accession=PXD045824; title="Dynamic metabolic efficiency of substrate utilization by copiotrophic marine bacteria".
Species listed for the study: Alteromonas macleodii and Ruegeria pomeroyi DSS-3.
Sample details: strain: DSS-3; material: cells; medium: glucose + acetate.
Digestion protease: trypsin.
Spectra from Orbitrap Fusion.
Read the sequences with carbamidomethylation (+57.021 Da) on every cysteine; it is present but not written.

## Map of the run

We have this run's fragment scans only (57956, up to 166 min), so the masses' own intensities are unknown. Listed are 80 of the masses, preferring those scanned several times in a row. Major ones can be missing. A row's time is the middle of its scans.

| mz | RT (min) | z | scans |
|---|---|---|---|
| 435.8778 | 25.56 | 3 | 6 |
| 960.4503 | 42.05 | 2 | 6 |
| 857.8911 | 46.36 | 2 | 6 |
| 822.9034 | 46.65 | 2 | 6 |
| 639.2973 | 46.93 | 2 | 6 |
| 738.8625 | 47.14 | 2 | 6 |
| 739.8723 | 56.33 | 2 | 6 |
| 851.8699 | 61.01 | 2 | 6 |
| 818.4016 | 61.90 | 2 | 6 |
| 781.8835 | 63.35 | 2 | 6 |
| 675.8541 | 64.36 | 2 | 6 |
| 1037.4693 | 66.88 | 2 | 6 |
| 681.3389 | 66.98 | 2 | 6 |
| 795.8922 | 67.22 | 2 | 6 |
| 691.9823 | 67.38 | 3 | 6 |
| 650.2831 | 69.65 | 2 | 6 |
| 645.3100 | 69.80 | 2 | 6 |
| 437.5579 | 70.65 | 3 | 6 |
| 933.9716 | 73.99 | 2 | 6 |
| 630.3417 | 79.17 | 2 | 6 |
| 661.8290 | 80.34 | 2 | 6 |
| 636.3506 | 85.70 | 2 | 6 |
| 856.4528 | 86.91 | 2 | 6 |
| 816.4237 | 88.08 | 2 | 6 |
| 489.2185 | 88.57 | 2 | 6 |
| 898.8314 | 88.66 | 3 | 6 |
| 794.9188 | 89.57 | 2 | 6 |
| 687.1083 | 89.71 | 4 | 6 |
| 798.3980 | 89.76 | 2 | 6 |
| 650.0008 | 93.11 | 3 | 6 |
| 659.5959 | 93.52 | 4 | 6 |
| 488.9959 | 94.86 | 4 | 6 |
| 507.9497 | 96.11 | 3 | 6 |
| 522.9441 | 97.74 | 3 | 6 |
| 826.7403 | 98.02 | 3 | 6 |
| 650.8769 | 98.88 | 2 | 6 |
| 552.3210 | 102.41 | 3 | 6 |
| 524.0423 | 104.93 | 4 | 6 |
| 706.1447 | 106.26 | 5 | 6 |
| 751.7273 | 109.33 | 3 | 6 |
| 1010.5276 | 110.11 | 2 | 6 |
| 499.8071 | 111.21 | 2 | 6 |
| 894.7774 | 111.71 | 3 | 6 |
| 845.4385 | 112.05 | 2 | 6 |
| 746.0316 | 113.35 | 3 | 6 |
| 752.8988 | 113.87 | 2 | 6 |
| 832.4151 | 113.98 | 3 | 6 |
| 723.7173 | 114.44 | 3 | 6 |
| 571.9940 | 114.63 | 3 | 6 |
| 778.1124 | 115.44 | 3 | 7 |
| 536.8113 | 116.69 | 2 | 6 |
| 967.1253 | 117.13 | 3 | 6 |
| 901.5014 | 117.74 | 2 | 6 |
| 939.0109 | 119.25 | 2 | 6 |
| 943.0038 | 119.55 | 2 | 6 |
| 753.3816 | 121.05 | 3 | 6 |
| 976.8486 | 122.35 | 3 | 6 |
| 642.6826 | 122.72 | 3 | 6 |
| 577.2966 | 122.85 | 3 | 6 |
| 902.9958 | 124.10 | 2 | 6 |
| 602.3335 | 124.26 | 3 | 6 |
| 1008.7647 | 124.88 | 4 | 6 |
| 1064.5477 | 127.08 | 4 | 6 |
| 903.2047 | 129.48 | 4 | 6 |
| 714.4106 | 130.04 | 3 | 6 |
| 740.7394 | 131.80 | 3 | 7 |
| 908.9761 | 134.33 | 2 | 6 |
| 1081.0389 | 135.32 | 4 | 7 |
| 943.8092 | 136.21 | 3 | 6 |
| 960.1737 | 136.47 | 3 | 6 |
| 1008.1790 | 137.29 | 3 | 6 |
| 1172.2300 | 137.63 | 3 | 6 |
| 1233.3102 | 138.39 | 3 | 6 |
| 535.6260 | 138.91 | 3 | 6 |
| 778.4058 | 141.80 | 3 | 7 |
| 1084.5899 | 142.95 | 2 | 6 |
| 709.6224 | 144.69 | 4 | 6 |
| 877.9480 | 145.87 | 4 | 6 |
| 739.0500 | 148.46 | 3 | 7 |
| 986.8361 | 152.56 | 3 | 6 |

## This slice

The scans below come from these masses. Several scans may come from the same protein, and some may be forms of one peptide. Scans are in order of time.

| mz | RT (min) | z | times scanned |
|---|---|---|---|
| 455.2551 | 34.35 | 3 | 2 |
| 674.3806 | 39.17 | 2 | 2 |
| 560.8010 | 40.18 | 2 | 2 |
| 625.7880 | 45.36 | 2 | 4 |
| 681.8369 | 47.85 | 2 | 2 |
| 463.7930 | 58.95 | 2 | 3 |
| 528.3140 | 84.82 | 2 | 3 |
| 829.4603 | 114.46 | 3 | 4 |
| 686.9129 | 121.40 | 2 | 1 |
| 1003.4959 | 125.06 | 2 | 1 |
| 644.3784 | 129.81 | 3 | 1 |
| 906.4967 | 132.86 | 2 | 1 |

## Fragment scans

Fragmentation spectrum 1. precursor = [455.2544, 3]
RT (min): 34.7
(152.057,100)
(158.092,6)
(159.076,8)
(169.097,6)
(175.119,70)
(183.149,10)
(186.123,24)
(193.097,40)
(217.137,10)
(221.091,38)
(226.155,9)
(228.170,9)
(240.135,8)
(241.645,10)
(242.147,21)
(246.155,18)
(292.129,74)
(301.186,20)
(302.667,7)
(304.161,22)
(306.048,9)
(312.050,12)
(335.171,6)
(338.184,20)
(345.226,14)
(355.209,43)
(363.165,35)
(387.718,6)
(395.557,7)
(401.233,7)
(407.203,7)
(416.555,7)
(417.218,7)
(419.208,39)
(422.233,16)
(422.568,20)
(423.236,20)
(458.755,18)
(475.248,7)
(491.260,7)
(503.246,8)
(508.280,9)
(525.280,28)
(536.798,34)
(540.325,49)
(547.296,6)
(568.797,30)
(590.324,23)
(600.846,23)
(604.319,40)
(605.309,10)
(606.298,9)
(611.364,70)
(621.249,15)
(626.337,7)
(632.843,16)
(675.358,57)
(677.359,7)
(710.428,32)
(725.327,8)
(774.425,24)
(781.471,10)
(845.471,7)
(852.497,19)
Top candidate: VKGYAAVAGKPM[Oxidation]R
Match probability: 99%
Labelled peaks: 158.092: y1-NH3, 175.119: y1, 228.170: b2, 292.129: int(GYA), 302.667: y5(2+), 338.184: y6(2+), 355.209: y3-CH4SO, 363.165: int(GYAA), 387.718: y7(2+), 419.208: y3, 422.233: y12(3+), 422.568: y12(3+) isotope, 423.236: y8(2+), 458.755: y9(2+), 536.798: y11-CH4SO(2+), 540.325: y5-CH4SO, 547.296: y4, 568.797: y11(2+), 590.324: b6, 600.846: y12-CH4SO(2+), 604.319: y5, 611.364: y6-CH4SO, 632.843: y12(2+), 675.358: y6, 710.428: y7-CH4SO, 774.425: y7, 781.471: y8-CH4SO, 845.471: y8

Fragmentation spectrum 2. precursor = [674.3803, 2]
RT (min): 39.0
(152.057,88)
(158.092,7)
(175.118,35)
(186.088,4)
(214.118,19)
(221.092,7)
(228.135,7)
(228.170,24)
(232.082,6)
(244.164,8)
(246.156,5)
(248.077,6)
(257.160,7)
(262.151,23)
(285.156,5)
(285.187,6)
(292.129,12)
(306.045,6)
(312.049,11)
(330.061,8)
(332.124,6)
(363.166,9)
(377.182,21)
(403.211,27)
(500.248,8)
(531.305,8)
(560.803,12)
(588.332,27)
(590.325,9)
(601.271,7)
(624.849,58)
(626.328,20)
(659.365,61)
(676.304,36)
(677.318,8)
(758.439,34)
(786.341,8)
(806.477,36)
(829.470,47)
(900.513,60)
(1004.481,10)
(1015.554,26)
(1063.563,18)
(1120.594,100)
Compared with scan 1, the neutral mass is about 16.00 Da lighter. Shared peaks include scan 1's b2, b6 and y1. Shifted by that mass: scan 1's y3 to 403.211, y4 to 531.305, y5 to 588.332, y6 to 659.365, y7 to 758.439.
Top candidate: VKGYAAVAGKPMR
Match probability: 99%
Labelled peaks: 158.092: y1-NH3, 175.118: y1, 221.092: int(GY), 228.135: int(VAG), 228.170: b2, 257.160: int(AGK), 285.187: b3, 292.129: int(GYA), 363.166: int(GYAA), 403.211: y3, 531.305: y4, 560.803: y11(2+), 588.332: y5, 590.325: b6, 624.849: y12(2+), 659.365: y6, 758.439: y7, 829.470: y8, 900.513: y9, 1063.563: y10, 1120.594: y11

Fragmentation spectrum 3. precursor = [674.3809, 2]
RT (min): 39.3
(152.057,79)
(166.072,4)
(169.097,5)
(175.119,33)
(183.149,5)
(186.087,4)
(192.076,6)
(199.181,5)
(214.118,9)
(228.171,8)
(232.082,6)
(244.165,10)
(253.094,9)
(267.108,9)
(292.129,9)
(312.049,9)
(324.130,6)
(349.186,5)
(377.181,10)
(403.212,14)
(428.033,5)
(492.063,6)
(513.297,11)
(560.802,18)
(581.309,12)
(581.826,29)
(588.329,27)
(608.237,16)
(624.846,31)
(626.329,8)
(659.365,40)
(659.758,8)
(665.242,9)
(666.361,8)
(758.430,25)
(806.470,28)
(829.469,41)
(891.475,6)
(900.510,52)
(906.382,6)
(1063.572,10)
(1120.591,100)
The same precursor as scan 2 and at about the same time. Shared peaks include that scan's y6, y7, y8, y9, y10, y11, y11(2+) and y12(2+).
Top candidate: VKGYAAVAGKPMR
Match probability: 99%
Labelled peaks: 175.119: y1, 228.171: b2, 292.129: int(GYA), 349.186: int(KGY), 403.212: y3, 513.297: b11-NH3(2+), 560.802: y11(2+), 588.329: y5, 624.846: y12(2+), 659.365: y6, 758.430: y7, 829.469: y8, 900.510: y9, 1063.572: y10, 1120.591: y11

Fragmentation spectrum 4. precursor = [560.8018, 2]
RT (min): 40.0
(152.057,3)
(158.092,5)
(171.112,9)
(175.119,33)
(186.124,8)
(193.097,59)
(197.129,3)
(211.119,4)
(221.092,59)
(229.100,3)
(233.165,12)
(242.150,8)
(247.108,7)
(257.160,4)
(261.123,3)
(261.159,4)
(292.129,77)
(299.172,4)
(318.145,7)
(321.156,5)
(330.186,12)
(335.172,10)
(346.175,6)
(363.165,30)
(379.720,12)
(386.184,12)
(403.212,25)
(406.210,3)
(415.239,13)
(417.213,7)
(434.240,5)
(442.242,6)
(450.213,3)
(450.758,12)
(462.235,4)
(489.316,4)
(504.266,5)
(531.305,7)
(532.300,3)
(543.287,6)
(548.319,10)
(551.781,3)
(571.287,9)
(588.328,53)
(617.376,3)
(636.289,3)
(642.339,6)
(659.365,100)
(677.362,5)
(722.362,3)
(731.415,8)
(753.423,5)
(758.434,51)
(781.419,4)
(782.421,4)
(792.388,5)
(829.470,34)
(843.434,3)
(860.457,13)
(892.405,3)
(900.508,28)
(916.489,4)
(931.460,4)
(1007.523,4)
Compared with scan 2, this peptide measures about 227.16 Da lighter. Shared peaks include scan 2's y1, y3, y4, y5, y6, y7, y8 and y9. Shifted by that mass: that scan's b6 to 363.165 (b4 here).
Top candidate: GYAAVAGKPMR
Match probability: 99%
Labelled peaks: 158.092: y1-NH3, 171.112: int(AV), 175.119: y1, 186.124: int(GK), 193.097: a2, 221.092: b2, 229.100: int(PM), 242.150: int(AAV), 257.160: int(AGK), 292.129: b3, 299.172: int(AVAG), 330.186: y6(2+), 335.172: a4, 363.165: b4, 379.720: y7(2+), 386.184: y3-NH3, 403.212: y3, 415.239: y8(2+), 434.240: a5, 442.242: y9-NH3(2+), 450.758: y9(2+), 462.235: b5, 531.305: y4, 588.328: y5, 642.339: y6-NH3, 659.365: y6, 758.434: y7, 829.470: y8, 900.508: y9

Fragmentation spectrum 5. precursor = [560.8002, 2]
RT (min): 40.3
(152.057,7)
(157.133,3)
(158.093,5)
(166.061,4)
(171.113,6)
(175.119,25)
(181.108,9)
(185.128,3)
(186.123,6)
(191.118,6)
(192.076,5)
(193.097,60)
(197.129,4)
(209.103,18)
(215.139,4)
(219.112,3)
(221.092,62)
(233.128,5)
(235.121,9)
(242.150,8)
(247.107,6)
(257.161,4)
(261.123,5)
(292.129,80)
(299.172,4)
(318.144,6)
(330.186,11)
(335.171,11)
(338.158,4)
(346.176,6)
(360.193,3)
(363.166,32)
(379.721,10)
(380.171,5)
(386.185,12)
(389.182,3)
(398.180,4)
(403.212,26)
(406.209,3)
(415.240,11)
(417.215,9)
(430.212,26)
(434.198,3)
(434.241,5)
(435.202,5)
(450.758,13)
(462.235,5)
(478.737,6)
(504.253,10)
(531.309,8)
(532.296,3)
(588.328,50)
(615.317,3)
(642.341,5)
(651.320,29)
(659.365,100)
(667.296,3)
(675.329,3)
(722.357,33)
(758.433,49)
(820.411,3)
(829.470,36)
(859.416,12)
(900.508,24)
The same precursor as scan 4 and at about the same time. The peaks in common include scan 4's y6, y6(2+), y7, y7(2+), y8, y8(2+), y9 and y9(2+).
Top candidate: GYAAVAGKPMR
Match probability: 99%
Labelled peaks: 158.093: y1-NH3, 171.113: int(AV), 175.119: y1, 186.123: int(GK), 193.097: a2, 221.092: b2, 242.150: int(AAV), 257.161: int(AGK), 292.129: b3, 299.172: int(AVAG), 330.186: y6(2+), 335.171: a4, 363.166: b4, 379.721: y7(2+), 386.185: y3-NH3, 403.212: y3, 415.240: y8(2+), 434.241: a5, 450.758: y9(2+), 462.235: b5, 531.309: y4, 588.328: y5, 642.341: y6-NH3, 659.365: y6, 758.433: y7, 829.470: y8, 900.508: y9
Probable co-eluting peptide: YPHAFSGGQR (2+, m/z 560.27): 261.123: b2, 398.180: b3, 504.253: y5, 651.320: y6, 722.357: y7, 859.416: y8

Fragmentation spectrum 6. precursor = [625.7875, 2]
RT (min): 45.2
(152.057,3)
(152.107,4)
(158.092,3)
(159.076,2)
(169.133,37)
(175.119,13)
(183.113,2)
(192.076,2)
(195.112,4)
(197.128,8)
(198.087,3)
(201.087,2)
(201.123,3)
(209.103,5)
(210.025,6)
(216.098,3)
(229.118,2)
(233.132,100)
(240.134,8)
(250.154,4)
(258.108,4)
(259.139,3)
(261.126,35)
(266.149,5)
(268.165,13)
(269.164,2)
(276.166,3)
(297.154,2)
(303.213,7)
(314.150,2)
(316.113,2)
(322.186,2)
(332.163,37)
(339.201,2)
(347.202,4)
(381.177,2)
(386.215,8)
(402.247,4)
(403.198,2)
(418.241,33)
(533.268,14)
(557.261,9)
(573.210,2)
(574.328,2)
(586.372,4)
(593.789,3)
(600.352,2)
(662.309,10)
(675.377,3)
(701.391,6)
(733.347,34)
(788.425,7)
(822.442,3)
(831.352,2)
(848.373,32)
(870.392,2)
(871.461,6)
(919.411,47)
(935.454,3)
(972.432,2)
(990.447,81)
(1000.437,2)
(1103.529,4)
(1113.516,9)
Top candidate: M[Oxidation]IAADAEDAATR
Match probability: 99%
Labelled peaks: 158.092: y1-NH3, 175.119: y1, 197.128: b2-CH4SO, 201.087: int(AE), 233.132: a2, 258.108: int(AAD), 259.139: y2-NH3, 261.126: b2, 268.165: b3-CH4SO, 276.166: y2, 314.150: b3-H2O, 316.113: int(DAE), 332.163: b3, 339.201: b4-CH4SO, 347.202: y3, 403.198: b4, 418.241: y4, 533.268: y5, 593.789: prec-CH4SO(2+), 662.309: y6, 733.347: y7, 831.352: y8-NH3, 848.373: y8, 919.411: y9, 972.432: y10-H2O, 990.447: y10, 1103.529: y11

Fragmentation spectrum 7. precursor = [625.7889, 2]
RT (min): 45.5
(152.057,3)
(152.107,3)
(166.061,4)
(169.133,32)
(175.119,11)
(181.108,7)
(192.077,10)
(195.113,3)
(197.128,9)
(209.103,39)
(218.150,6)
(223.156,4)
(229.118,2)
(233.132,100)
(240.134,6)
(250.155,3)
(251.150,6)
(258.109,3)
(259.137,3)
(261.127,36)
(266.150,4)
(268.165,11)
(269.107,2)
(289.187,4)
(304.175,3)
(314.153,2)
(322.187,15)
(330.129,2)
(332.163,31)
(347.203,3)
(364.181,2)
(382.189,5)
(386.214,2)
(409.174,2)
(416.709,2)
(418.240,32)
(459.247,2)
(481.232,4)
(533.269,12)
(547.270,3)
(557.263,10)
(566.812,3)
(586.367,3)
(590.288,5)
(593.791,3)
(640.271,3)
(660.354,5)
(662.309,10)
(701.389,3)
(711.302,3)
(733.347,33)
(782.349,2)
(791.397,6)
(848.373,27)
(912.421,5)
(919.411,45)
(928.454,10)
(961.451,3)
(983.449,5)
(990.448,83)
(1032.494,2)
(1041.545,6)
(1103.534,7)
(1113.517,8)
The same precursor as scan 6 and at about the same time. Shared peaks include scan 6's y4, y5, y6, y7, y8, y9, y10 and y11.
Top candidate: M[Oxidation]IAADAEDAATR
Match probability: 99%
Labelled peaks: 175.119: y1, 197.128: b2-CH4SO, 233.132: a2, 258.109: int(AAD), 259.137: y2-NH3, 261.127: b2, 268.165: b3-CH4SO, 314.153: b3-H2O, 332.163: b3, 347.203: y3, 418.240: y4, 533.269: y5, 593.791: prec-CH4SO(2+), 662.309: y6, 733.347: y7, 848.373: y8, 919.411: y9, 990.448: y10, 1103.534: y11
Probable co-eluting peptide: AHLHMLEEAAK (2+, m/z 625.32): 209.103: b2, 218.150: y2, 289.187: y3, 322.187: b3, 459.247: b4, 547.270: y5, 590.288: b5, 660.354: y6, 791.397: y7, 928.454: y8, 961.451: b8, 1032.494: b9, 1041.545: y9

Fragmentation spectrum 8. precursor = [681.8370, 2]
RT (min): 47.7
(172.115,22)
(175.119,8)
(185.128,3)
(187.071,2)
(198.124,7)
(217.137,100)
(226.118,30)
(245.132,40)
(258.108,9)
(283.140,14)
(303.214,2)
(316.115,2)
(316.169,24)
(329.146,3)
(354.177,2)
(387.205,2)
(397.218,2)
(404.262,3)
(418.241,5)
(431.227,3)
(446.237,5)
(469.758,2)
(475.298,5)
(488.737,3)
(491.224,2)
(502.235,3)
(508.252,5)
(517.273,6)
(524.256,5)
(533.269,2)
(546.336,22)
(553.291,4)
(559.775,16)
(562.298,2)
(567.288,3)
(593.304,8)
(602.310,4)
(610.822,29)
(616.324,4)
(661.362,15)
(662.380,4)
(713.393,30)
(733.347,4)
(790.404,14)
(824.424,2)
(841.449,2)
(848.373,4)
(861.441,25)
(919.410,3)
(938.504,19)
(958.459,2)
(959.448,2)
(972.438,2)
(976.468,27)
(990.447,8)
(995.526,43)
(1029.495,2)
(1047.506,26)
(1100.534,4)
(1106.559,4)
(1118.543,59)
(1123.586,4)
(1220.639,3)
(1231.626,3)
Top candidate: MIAADAEDAATRK
Match probability: 99%
Labelled peaks: 185.128: int(IA), 187.071: int(AD), 217.137: a2, 245.132: b2, 258.108: int(AAD), 303.214: y2, 316.115: int(DAE), 316.169: b3, 329.146: int(AADA), 387.205: b4, 404.262: y3, 431.227: y8(2+), 475.298: y4, 488.737: y9(2+), 502.235: b5, 524.256: y10(2+), 546.336: y5, 559.775: y11(2+), 661.362: y6, 790.404: y7, 861.441: y8, 958.459: y9-H2O, 959.448: y9-NH3, 976.468: y9, 1029.495: y10-H2O, 1047.506: y10, 1100.534: y11-H2O, 1118.543: y11, 1231.626: y12
Probable co-eluting peptide: AAPQGPQPVAGVDR (2+, m/z 681.86): 175.119: y1, 446.237: y4, 517.273: y5, 713.393: y7, 841.449: y8, 938.504: y9, 995.526: y10, 1123.586: y11, 1220.639: y12

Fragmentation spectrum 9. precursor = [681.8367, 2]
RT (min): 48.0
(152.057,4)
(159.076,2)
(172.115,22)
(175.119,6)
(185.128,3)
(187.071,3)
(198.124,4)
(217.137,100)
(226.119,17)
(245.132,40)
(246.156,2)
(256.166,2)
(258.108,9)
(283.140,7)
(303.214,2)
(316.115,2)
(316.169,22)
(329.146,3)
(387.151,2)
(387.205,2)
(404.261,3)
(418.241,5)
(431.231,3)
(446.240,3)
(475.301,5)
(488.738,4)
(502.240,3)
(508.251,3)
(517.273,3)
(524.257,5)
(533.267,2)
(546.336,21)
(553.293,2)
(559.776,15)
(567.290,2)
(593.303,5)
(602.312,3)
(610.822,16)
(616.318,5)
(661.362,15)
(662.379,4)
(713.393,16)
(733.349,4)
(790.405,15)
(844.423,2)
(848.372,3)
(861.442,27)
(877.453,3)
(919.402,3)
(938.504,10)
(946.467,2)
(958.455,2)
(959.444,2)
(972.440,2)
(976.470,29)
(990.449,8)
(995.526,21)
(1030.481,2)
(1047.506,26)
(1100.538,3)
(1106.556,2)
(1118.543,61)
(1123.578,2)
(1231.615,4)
Same precursor as scan 8 and at about the same time. The peaks in common include that scan's y7, y8, y9, y9(2+), y10, y10(2+), y11 and y11(2+).
Top candidate: MIAADAEDAATRK
Match probability: 99%
Labelled peaks: 159.076: int(AD-CO), 185.128: int(IA), 187.071: int(AD), 217.137: a2, 245.132: b2, 256.166: int(IAA), 258.108: int(AAD), 303.214: y2, 316.115: int(DAE), 316.169: b3, 329.146: int(AADA), 387.151: int(ADAE), 387.205: b4, 404.261: y3, 475.301: y4, 488.738: y9(2+), 524.257: y10(2+), 546.336: y5, 559.776: y11(2+), 616.318: y12(2+), 661.362: y6, 790.405: y7, 844.423: y8-NH3, 861.442: y8, 958.455: y9-H2O, 959.444: y9-NH3, 976.470: y9, 1030.481: y10-NH3, 1047.506: y10, 1100.538: y11-H2O, 1118.543: y11
Probable co-eluting peptide: AAPQGPQPVAGVDR (2+, m/z 681.86): 175.119: y1, 517.273: y5, 713.393: y7, 938.504: y9, 995.526: y10, 1123.578: y11

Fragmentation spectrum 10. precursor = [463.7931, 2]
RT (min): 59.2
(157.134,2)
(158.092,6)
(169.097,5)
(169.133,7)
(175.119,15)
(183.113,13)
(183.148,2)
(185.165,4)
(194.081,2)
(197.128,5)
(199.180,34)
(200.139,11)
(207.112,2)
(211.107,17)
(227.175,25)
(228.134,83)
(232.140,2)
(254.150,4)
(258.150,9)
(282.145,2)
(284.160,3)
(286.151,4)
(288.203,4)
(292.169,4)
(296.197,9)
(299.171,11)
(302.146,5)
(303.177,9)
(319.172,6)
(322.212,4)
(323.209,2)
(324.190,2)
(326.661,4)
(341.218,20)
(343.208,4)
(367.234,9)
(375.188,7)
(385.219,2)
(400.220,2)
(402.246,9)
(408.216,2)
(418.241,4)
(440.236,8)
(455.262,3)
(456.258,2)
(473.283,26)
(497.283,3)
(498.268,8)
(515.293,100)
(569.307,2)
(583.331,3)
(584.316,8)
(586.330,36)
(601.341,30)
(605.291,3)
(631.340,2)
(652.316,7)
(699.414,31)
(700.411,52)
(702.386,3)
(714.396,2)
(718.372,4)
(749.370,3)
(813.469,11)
Top candidate: LLVQAVGAR
Match probability: 99%
Labelled peaks: 158.092: y1-NH3, 175.119: y1, 199.180: a2, 227.175: b2, 286.151: y3-NH3, 299.171: int(VQA), 303.177: y3, 385.219: y4-NH3, 402.246: y4, 456.258: y5-NH3, 473.283: y5, 584.316: y6-NH3, 601.341: y6, 700.411: y7
Probable co-eluting peptide: LNLAPVSGR (2+, m/z 463.77): 228.134: b2, 232.140: y2, 319.172: y3, 341.218: b3, 418.241: y4, 515.293: y5, 586.330: y6, 699.414: y7

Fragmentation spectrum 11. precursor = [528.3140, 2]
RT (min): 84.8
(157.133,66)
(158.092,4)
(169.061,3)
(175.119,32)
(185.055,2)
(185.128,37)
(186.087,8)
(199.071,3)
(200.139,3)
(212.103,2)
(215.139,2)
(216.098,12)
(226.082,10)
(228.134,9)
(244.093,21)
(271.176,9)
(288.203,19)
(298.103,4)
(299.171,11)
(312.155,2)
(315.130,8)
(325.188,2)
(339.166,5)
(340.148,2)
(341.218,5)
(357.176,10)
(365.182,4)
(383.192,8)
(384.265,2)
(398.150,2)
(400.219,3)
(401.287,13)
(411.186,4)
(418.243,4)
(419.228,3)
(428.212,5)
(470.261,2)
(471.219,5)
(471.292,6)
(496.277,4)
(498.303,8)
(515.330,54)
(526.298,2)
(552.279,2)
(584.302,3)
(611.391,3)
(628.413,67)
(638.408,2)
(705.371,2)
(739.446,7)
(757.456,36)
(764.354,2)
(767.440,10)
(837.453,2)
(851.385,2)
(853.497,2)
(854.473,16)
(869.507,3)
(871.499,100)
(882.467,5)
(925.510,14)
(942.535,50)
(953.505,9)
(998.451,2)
Top candidate: LANELNILR
Match probability: 99%
Labelled peaks: 157.133: a2, 158.092: y1-NH3, 175.119: y1, 185.128: b2, 186.087: int(AN), 200.139: int(LN-CO), 216.098: int(NE-CO), 226.082: int(NE-H2O), 228.134: int(LN), 244.093: int(NE), 271.176: a3, 288.203: y2, 299.171: b3, 315.130: int(ANE), 339.166: int(NEL-H2O), 341.218: int(LNI), 357.176: int(NEL), 400.219: a4, 401.287: y3, 411.186: b4-NH3, 428.212: b4, 470.261: int(ELNI), 471.219: int(NELN), 498.303: y4-NH3, 515.330: y4, 611.391: y5-NH3, 628.413: y5, 739.446: y6-H2O, 757.456: y6, 854.473: y7-NH3, 871.499: y7, 925.510: y8-NH3, 942.535: y8

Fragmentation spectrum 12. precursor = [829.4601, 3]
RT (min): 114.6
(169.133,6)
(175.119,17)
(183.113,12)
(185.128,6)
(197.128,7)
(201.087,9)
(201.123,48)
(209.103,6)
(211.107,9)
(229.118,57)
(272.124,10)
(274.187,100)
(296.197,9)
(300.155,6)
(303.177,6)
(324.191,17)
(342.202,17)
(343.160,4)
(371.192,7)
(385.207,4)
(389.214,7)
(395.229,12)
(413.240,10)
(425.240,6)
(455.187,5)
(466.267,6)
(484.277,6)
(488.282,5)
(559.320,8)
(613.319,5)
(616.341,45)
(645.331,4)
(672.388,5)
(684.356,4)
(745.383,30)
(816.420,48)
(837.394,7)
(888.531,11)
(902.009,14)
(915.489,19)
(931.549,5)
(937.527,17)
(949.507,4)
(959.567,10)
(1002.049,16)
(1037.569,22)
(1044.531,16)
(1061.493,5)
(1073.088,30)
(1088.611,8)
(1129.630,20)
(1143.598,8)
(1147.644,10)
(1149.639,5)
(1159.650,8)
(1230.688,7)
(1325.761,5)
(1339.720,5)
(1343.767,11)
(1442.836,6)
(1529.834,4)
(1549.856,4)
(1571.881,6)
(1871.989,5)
Top candidate: EVIAAEAPRPLPVVEVAEGAVDVR
Match probability: 99%
Labelled peaks: 169.133: int(PV-CO), 175.119: y1, 185.128: int(IA), 197.128: int(PV), 201.087: int(AE), 201.123: a2, 211.107: b2-H2O, 229.118: b2, 272.124: int(AAE), 274.187: y2, 296.197: int(PVV), 300.155: int(EVA), 324.191: b3-H2O, 342.202: b3, 343.160: int(AAEA), 385.207: int(IAAE), 389.214: y3, 395.229: b4-H2O, 413.240: b4, 425.240: int(PVVE), 466.267: b5-H2O, 484.277: b5, 488.282: y4, 559.320: y5, 613.319: b6, 616.341: y6, 672.388: b13(2+), 684.356: b7, 745.383: y7, 816.420: y8, 902.009: y17(2+), 915.489: y9, 1002.049: y19(2+), 1037.569: y20(2+), 1044.531: y10, 1073.088: y21(2+), 1129.630: y22(2+), 1143.598: y11, 1147.644: b11, 1325.761: b13-H2O, 1339.720: y13, 1343.767: b13, 1442.836: b14, 1549.856: y15, 1571.881: b15

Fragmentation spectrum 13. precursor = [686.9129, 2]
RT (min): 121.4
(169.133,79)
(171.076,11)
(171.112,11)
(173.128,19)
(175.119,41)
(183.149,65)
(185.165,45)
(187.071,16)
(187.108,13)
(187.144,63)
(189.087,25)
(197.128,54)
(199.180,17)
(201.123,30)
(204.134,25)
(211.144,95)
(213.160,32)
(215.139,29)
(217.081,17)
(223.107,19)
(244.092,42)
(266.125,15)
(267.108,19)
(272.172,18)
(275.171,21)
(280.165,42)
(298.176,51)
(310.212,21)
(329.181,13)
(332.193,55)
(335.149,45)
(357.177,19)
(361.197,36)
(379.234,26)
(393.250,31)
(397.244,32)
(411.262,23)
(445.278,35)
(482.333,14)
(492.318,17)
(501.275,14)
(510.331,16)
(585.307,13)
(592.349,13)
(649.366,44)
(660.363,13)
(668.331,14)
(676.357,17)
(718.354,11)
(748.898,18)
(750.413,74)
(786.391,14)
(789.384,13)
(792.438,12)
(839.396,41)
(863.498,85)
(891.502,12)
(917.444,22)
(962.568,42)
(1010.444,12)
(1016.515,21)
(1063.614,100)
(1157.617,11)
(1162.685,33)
Top candidate: LPVTVITGFLGAGK
Match probability: 99%
Labelled peaks: 169.133: int(PV-CO), 171.112: int(LG), 173.128: int(VT-CO), 183.149: a2, 185.165: int(VI-CO), 187.108: y2-NH3, 187.144: int(IT-CO), 197.128: int(PV), 201.123: int(VT), 204.134: y2, 211.144: b2, 213.160: int(VI), 215.139: int(IT), 275.171: y3, 280.165: int(PVT-H2O), 298.176: int(PVT), 310.212: b3, 332.193: y4, 393.250: b4-H2O, 397.244: int(PVTV), 411.262: b4, 445.278: y5, 482.333: a5, 492.318: b5-H2O, 510.331: b5, 592.349: y6, 649.366: y7, 750.413: y8, 863.498: y9, 962.568: y10, 1063.614: y11, 1162.685: y12

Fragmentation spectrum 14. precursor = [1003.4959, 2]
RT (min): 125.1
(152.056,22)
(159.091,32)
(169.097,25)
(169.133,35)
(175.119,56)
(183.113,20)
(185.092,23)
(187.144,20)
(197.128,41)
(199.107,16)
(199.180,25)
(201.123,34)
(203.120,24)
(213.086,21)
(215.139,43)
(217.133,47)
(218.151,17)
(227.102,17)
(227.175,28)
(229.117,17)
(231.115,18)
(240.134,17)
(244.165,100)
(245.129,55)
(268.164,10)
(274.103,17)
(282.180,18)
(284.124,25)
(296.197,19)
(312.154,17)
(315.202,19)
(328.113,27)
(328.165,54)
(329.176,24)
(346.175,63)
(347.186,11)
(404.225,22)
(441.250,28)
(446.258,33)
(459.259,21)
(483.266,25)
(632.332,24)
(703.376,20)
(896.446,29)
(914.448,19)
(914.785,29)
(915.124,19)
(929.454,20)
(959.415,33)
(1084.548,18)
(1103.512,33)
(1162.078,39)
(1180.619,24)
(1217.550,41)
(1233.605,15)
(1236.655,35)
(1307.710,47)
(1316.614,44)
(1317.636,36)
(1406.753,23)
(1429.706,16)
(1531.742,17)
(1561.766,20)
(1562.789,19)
Top candidate: MVPFTIVNGGNGDAWVEAK isolated at M+1
Match probability: 90%
Labelled peaks: 159.091: W immonium, 201.123: y2-NH3, 203.120: a2, 218.151: y2, 231.115: b2, 328.165: b3, 329.176: y3-H2O, 346.175: int(PFT), 347.186: y3, 446.258: y4, 459.259: int(PFTI), 632.332: y5, 703.376: y6, 1103.512: y11, 1217.550: y12, 1316.614: y13, 1429.706: y14

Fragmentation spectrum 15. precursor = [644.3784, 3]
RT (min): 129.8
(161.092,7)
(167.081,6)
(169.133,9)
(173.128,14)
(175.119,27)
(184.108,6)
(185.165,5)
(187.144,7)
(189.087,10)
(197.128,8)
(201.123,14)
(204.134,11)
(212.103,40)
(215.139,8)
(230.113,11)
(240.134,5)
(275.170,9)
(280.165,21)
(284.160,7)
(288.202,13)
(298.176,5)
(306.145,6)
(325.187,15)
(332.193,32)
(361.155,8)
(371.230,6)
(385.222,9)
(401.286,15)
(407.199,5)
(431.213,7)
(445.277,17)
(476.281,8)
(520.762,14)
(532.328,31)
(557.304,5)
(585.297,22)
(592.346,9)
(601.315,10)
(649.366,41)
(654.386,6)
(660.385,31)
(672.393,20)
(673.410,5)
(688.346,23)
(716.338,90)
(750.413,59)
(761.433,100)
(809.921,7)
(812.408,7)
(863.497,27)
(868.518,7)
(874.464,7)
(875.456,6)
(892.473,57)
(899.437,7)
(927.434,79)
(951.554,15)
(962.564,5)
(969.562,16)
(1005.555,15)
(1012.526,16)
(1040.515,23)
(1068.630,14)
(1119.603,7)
Against scan 13, this peptide measures about 558.30 Da heavier. The peaks in common include that scan's y3, y4, y5, y6, y7, y8, y9 and y10. Shifted by that mass: scan 13's b3 to 868.518 (b8 here), b4 to 969.562 (b9 here), b5 to 1068.630 (b10 here).
Top candidate: STLEKLPVTVITGFLGAGK
Match probability: 99%
Labelled peaks: 161.092: a2, 189.087: b2, 204.134: y2, 275.170: y3, 280.165: int(PVT-H2O), 284.160: b3-H2O, 298.176: int(PVT), 306.145: int(TGF), 325.187: y7(2+), 332.193: y4, 371.230: int(LEK), 385.222: b7(2+), 431.213: b4, 445.277: y5, 476.281: b9-H2O(2+), 592.346: y6, 649.366: y7, 654.386: b6-H2O, 672.393: b6, 750.413: y8, 863.497: y9, 868.518: b8, 951.554: b9-H2O, 962.564: y10, 969.562: b9, 1068.630: b10
Probable co-eluting peptide: DLREAMPNLMTQMLLR (3+, m/z 644.66): 175.119: y1, 288.202: y2, 401.286: y3, 532.328: y4, 585.297: b5, 660.385: y5, 716.338: b6, 761.433: y6, 892.473: y7, 927.434: b8, 1005.555: y8, 1040.515: b9, 1119.603: y9

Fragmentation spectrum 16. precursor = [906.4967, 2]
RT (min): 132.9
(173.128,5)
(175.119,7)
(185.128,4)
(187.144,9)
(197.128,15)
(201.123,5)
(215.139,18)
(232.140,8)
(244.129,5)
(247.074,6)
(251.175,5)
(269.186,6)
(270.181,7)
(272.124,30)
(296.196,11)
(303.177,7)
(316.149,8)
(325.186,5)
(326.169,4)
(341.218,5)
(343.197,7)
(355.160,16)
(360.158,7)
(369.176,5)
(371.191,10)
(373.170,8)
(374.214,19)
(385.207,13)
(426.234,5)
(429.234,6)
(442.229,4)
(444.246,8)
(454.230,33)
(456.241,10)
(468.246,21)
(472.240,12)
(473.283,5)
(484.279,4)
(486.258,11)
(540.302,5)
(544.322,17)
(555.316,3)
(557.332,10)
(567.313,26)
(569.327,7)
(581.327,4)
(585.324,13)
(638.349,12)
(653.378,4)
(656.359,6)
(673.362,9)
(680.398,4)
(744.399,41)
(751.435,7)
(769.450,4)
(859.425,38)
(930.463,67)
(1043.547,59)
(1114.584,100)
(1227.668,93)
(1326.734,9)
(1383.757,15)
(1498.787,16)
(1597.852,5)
Top candidate: ITVDGVIALADAEAVAAGR
Match probability: 99%
Labelled peaks: 173.128: int(TV-CO), 175.119: y1, 185.128: int(IA), 187.144: a2, 197.128: b2-H2O, 201.123: int(TV), 215.139: b2, 232.140: y2, 270.181: int(GVI), 272.124: int(VDG), 296.196: b3-H2O, 303.177: y3, 316.149: int(TVD), 341.218: int(GVIA), 371.191: int(VDGV), 373.170: int(TVDG), 374.214: y4, 385.207: int(DGVI), 429.234: b4, 468.246: b5-H2O, 473.283: y5, 486.258: b5, 544.322: y6, 557.332: a6, 567.313: b6-H2O, 585.324: b6, 673.362: y7, 680.398: b7-H2O, 744.399: y8, 751.435: b8-H2O, 769.450: b8, 859.425: y9, 930.463: y10, 1043.547: y11, 1114.584: y12, 1227.668: y13, 1326.734: y14, 1383.757: y15, 1498.787: y16, 1597.852: y17

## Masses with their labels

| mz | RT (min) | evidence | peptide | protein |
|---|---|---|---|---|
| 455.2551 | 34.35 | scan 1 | VKGYAAVAGKPM[Oxidation]R | CobW (Q5LPI6) |
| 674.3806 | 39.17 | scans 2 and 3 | VKGYAAVAGKPMR | CobW (Q5LPI6) |
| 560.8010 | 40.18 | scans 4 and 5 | GYAAVAGKPMR | CobW (Q5LPI6) |
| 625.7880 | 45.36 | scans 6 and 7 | M[Oxidation]IAADAEDAATR | TIGR02300 family protein (Q5LME0) |
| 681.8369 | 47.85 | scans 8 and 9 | MIAADAEDAATRK | TIGR02300 family protein (Q5LME0) |
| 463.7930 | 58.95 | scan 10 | LLVQAVGAR | CobW (Q5LPI6) |
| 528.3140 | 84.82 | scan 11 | LANELNILR | CobW (Q5LPI6) |
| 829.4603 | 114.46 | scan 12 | EVIAAEAPRPLPVVEVAEGAVDVR | CobW (Q5LPI6) |
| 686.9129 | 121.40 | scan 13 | LPVTVITGFLGAGK | CobW (Q5LPI6) |
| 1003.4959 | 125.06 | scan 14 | MVPFTIVNGGNGDAWVEAK isolated at M+1 | dnaK |
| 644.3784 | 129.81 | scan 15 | STLEKLPVTVITGFLGAGK | CobW (Q5LPI6) |
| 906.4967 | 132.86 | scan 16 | ITVDGVIALADAEAVAAGR | CobW (Q5LPI6) |

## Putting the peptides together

- Scans 1, 2, 3, 4, 5, 10, 11, 12, 13, 15 and 16: 8 peptides of CobW (SPO2862, Q5LPI6). These scans cover residues 2-20, 125-143, 199-222 and 276-306 of its 351 residues.
- Scans 6, 7, 8 and 9: 2 peptides of TIGR02300 family protein (SPO3623, Q5LME0). These scans cover residues 45-57 of its 108 residues.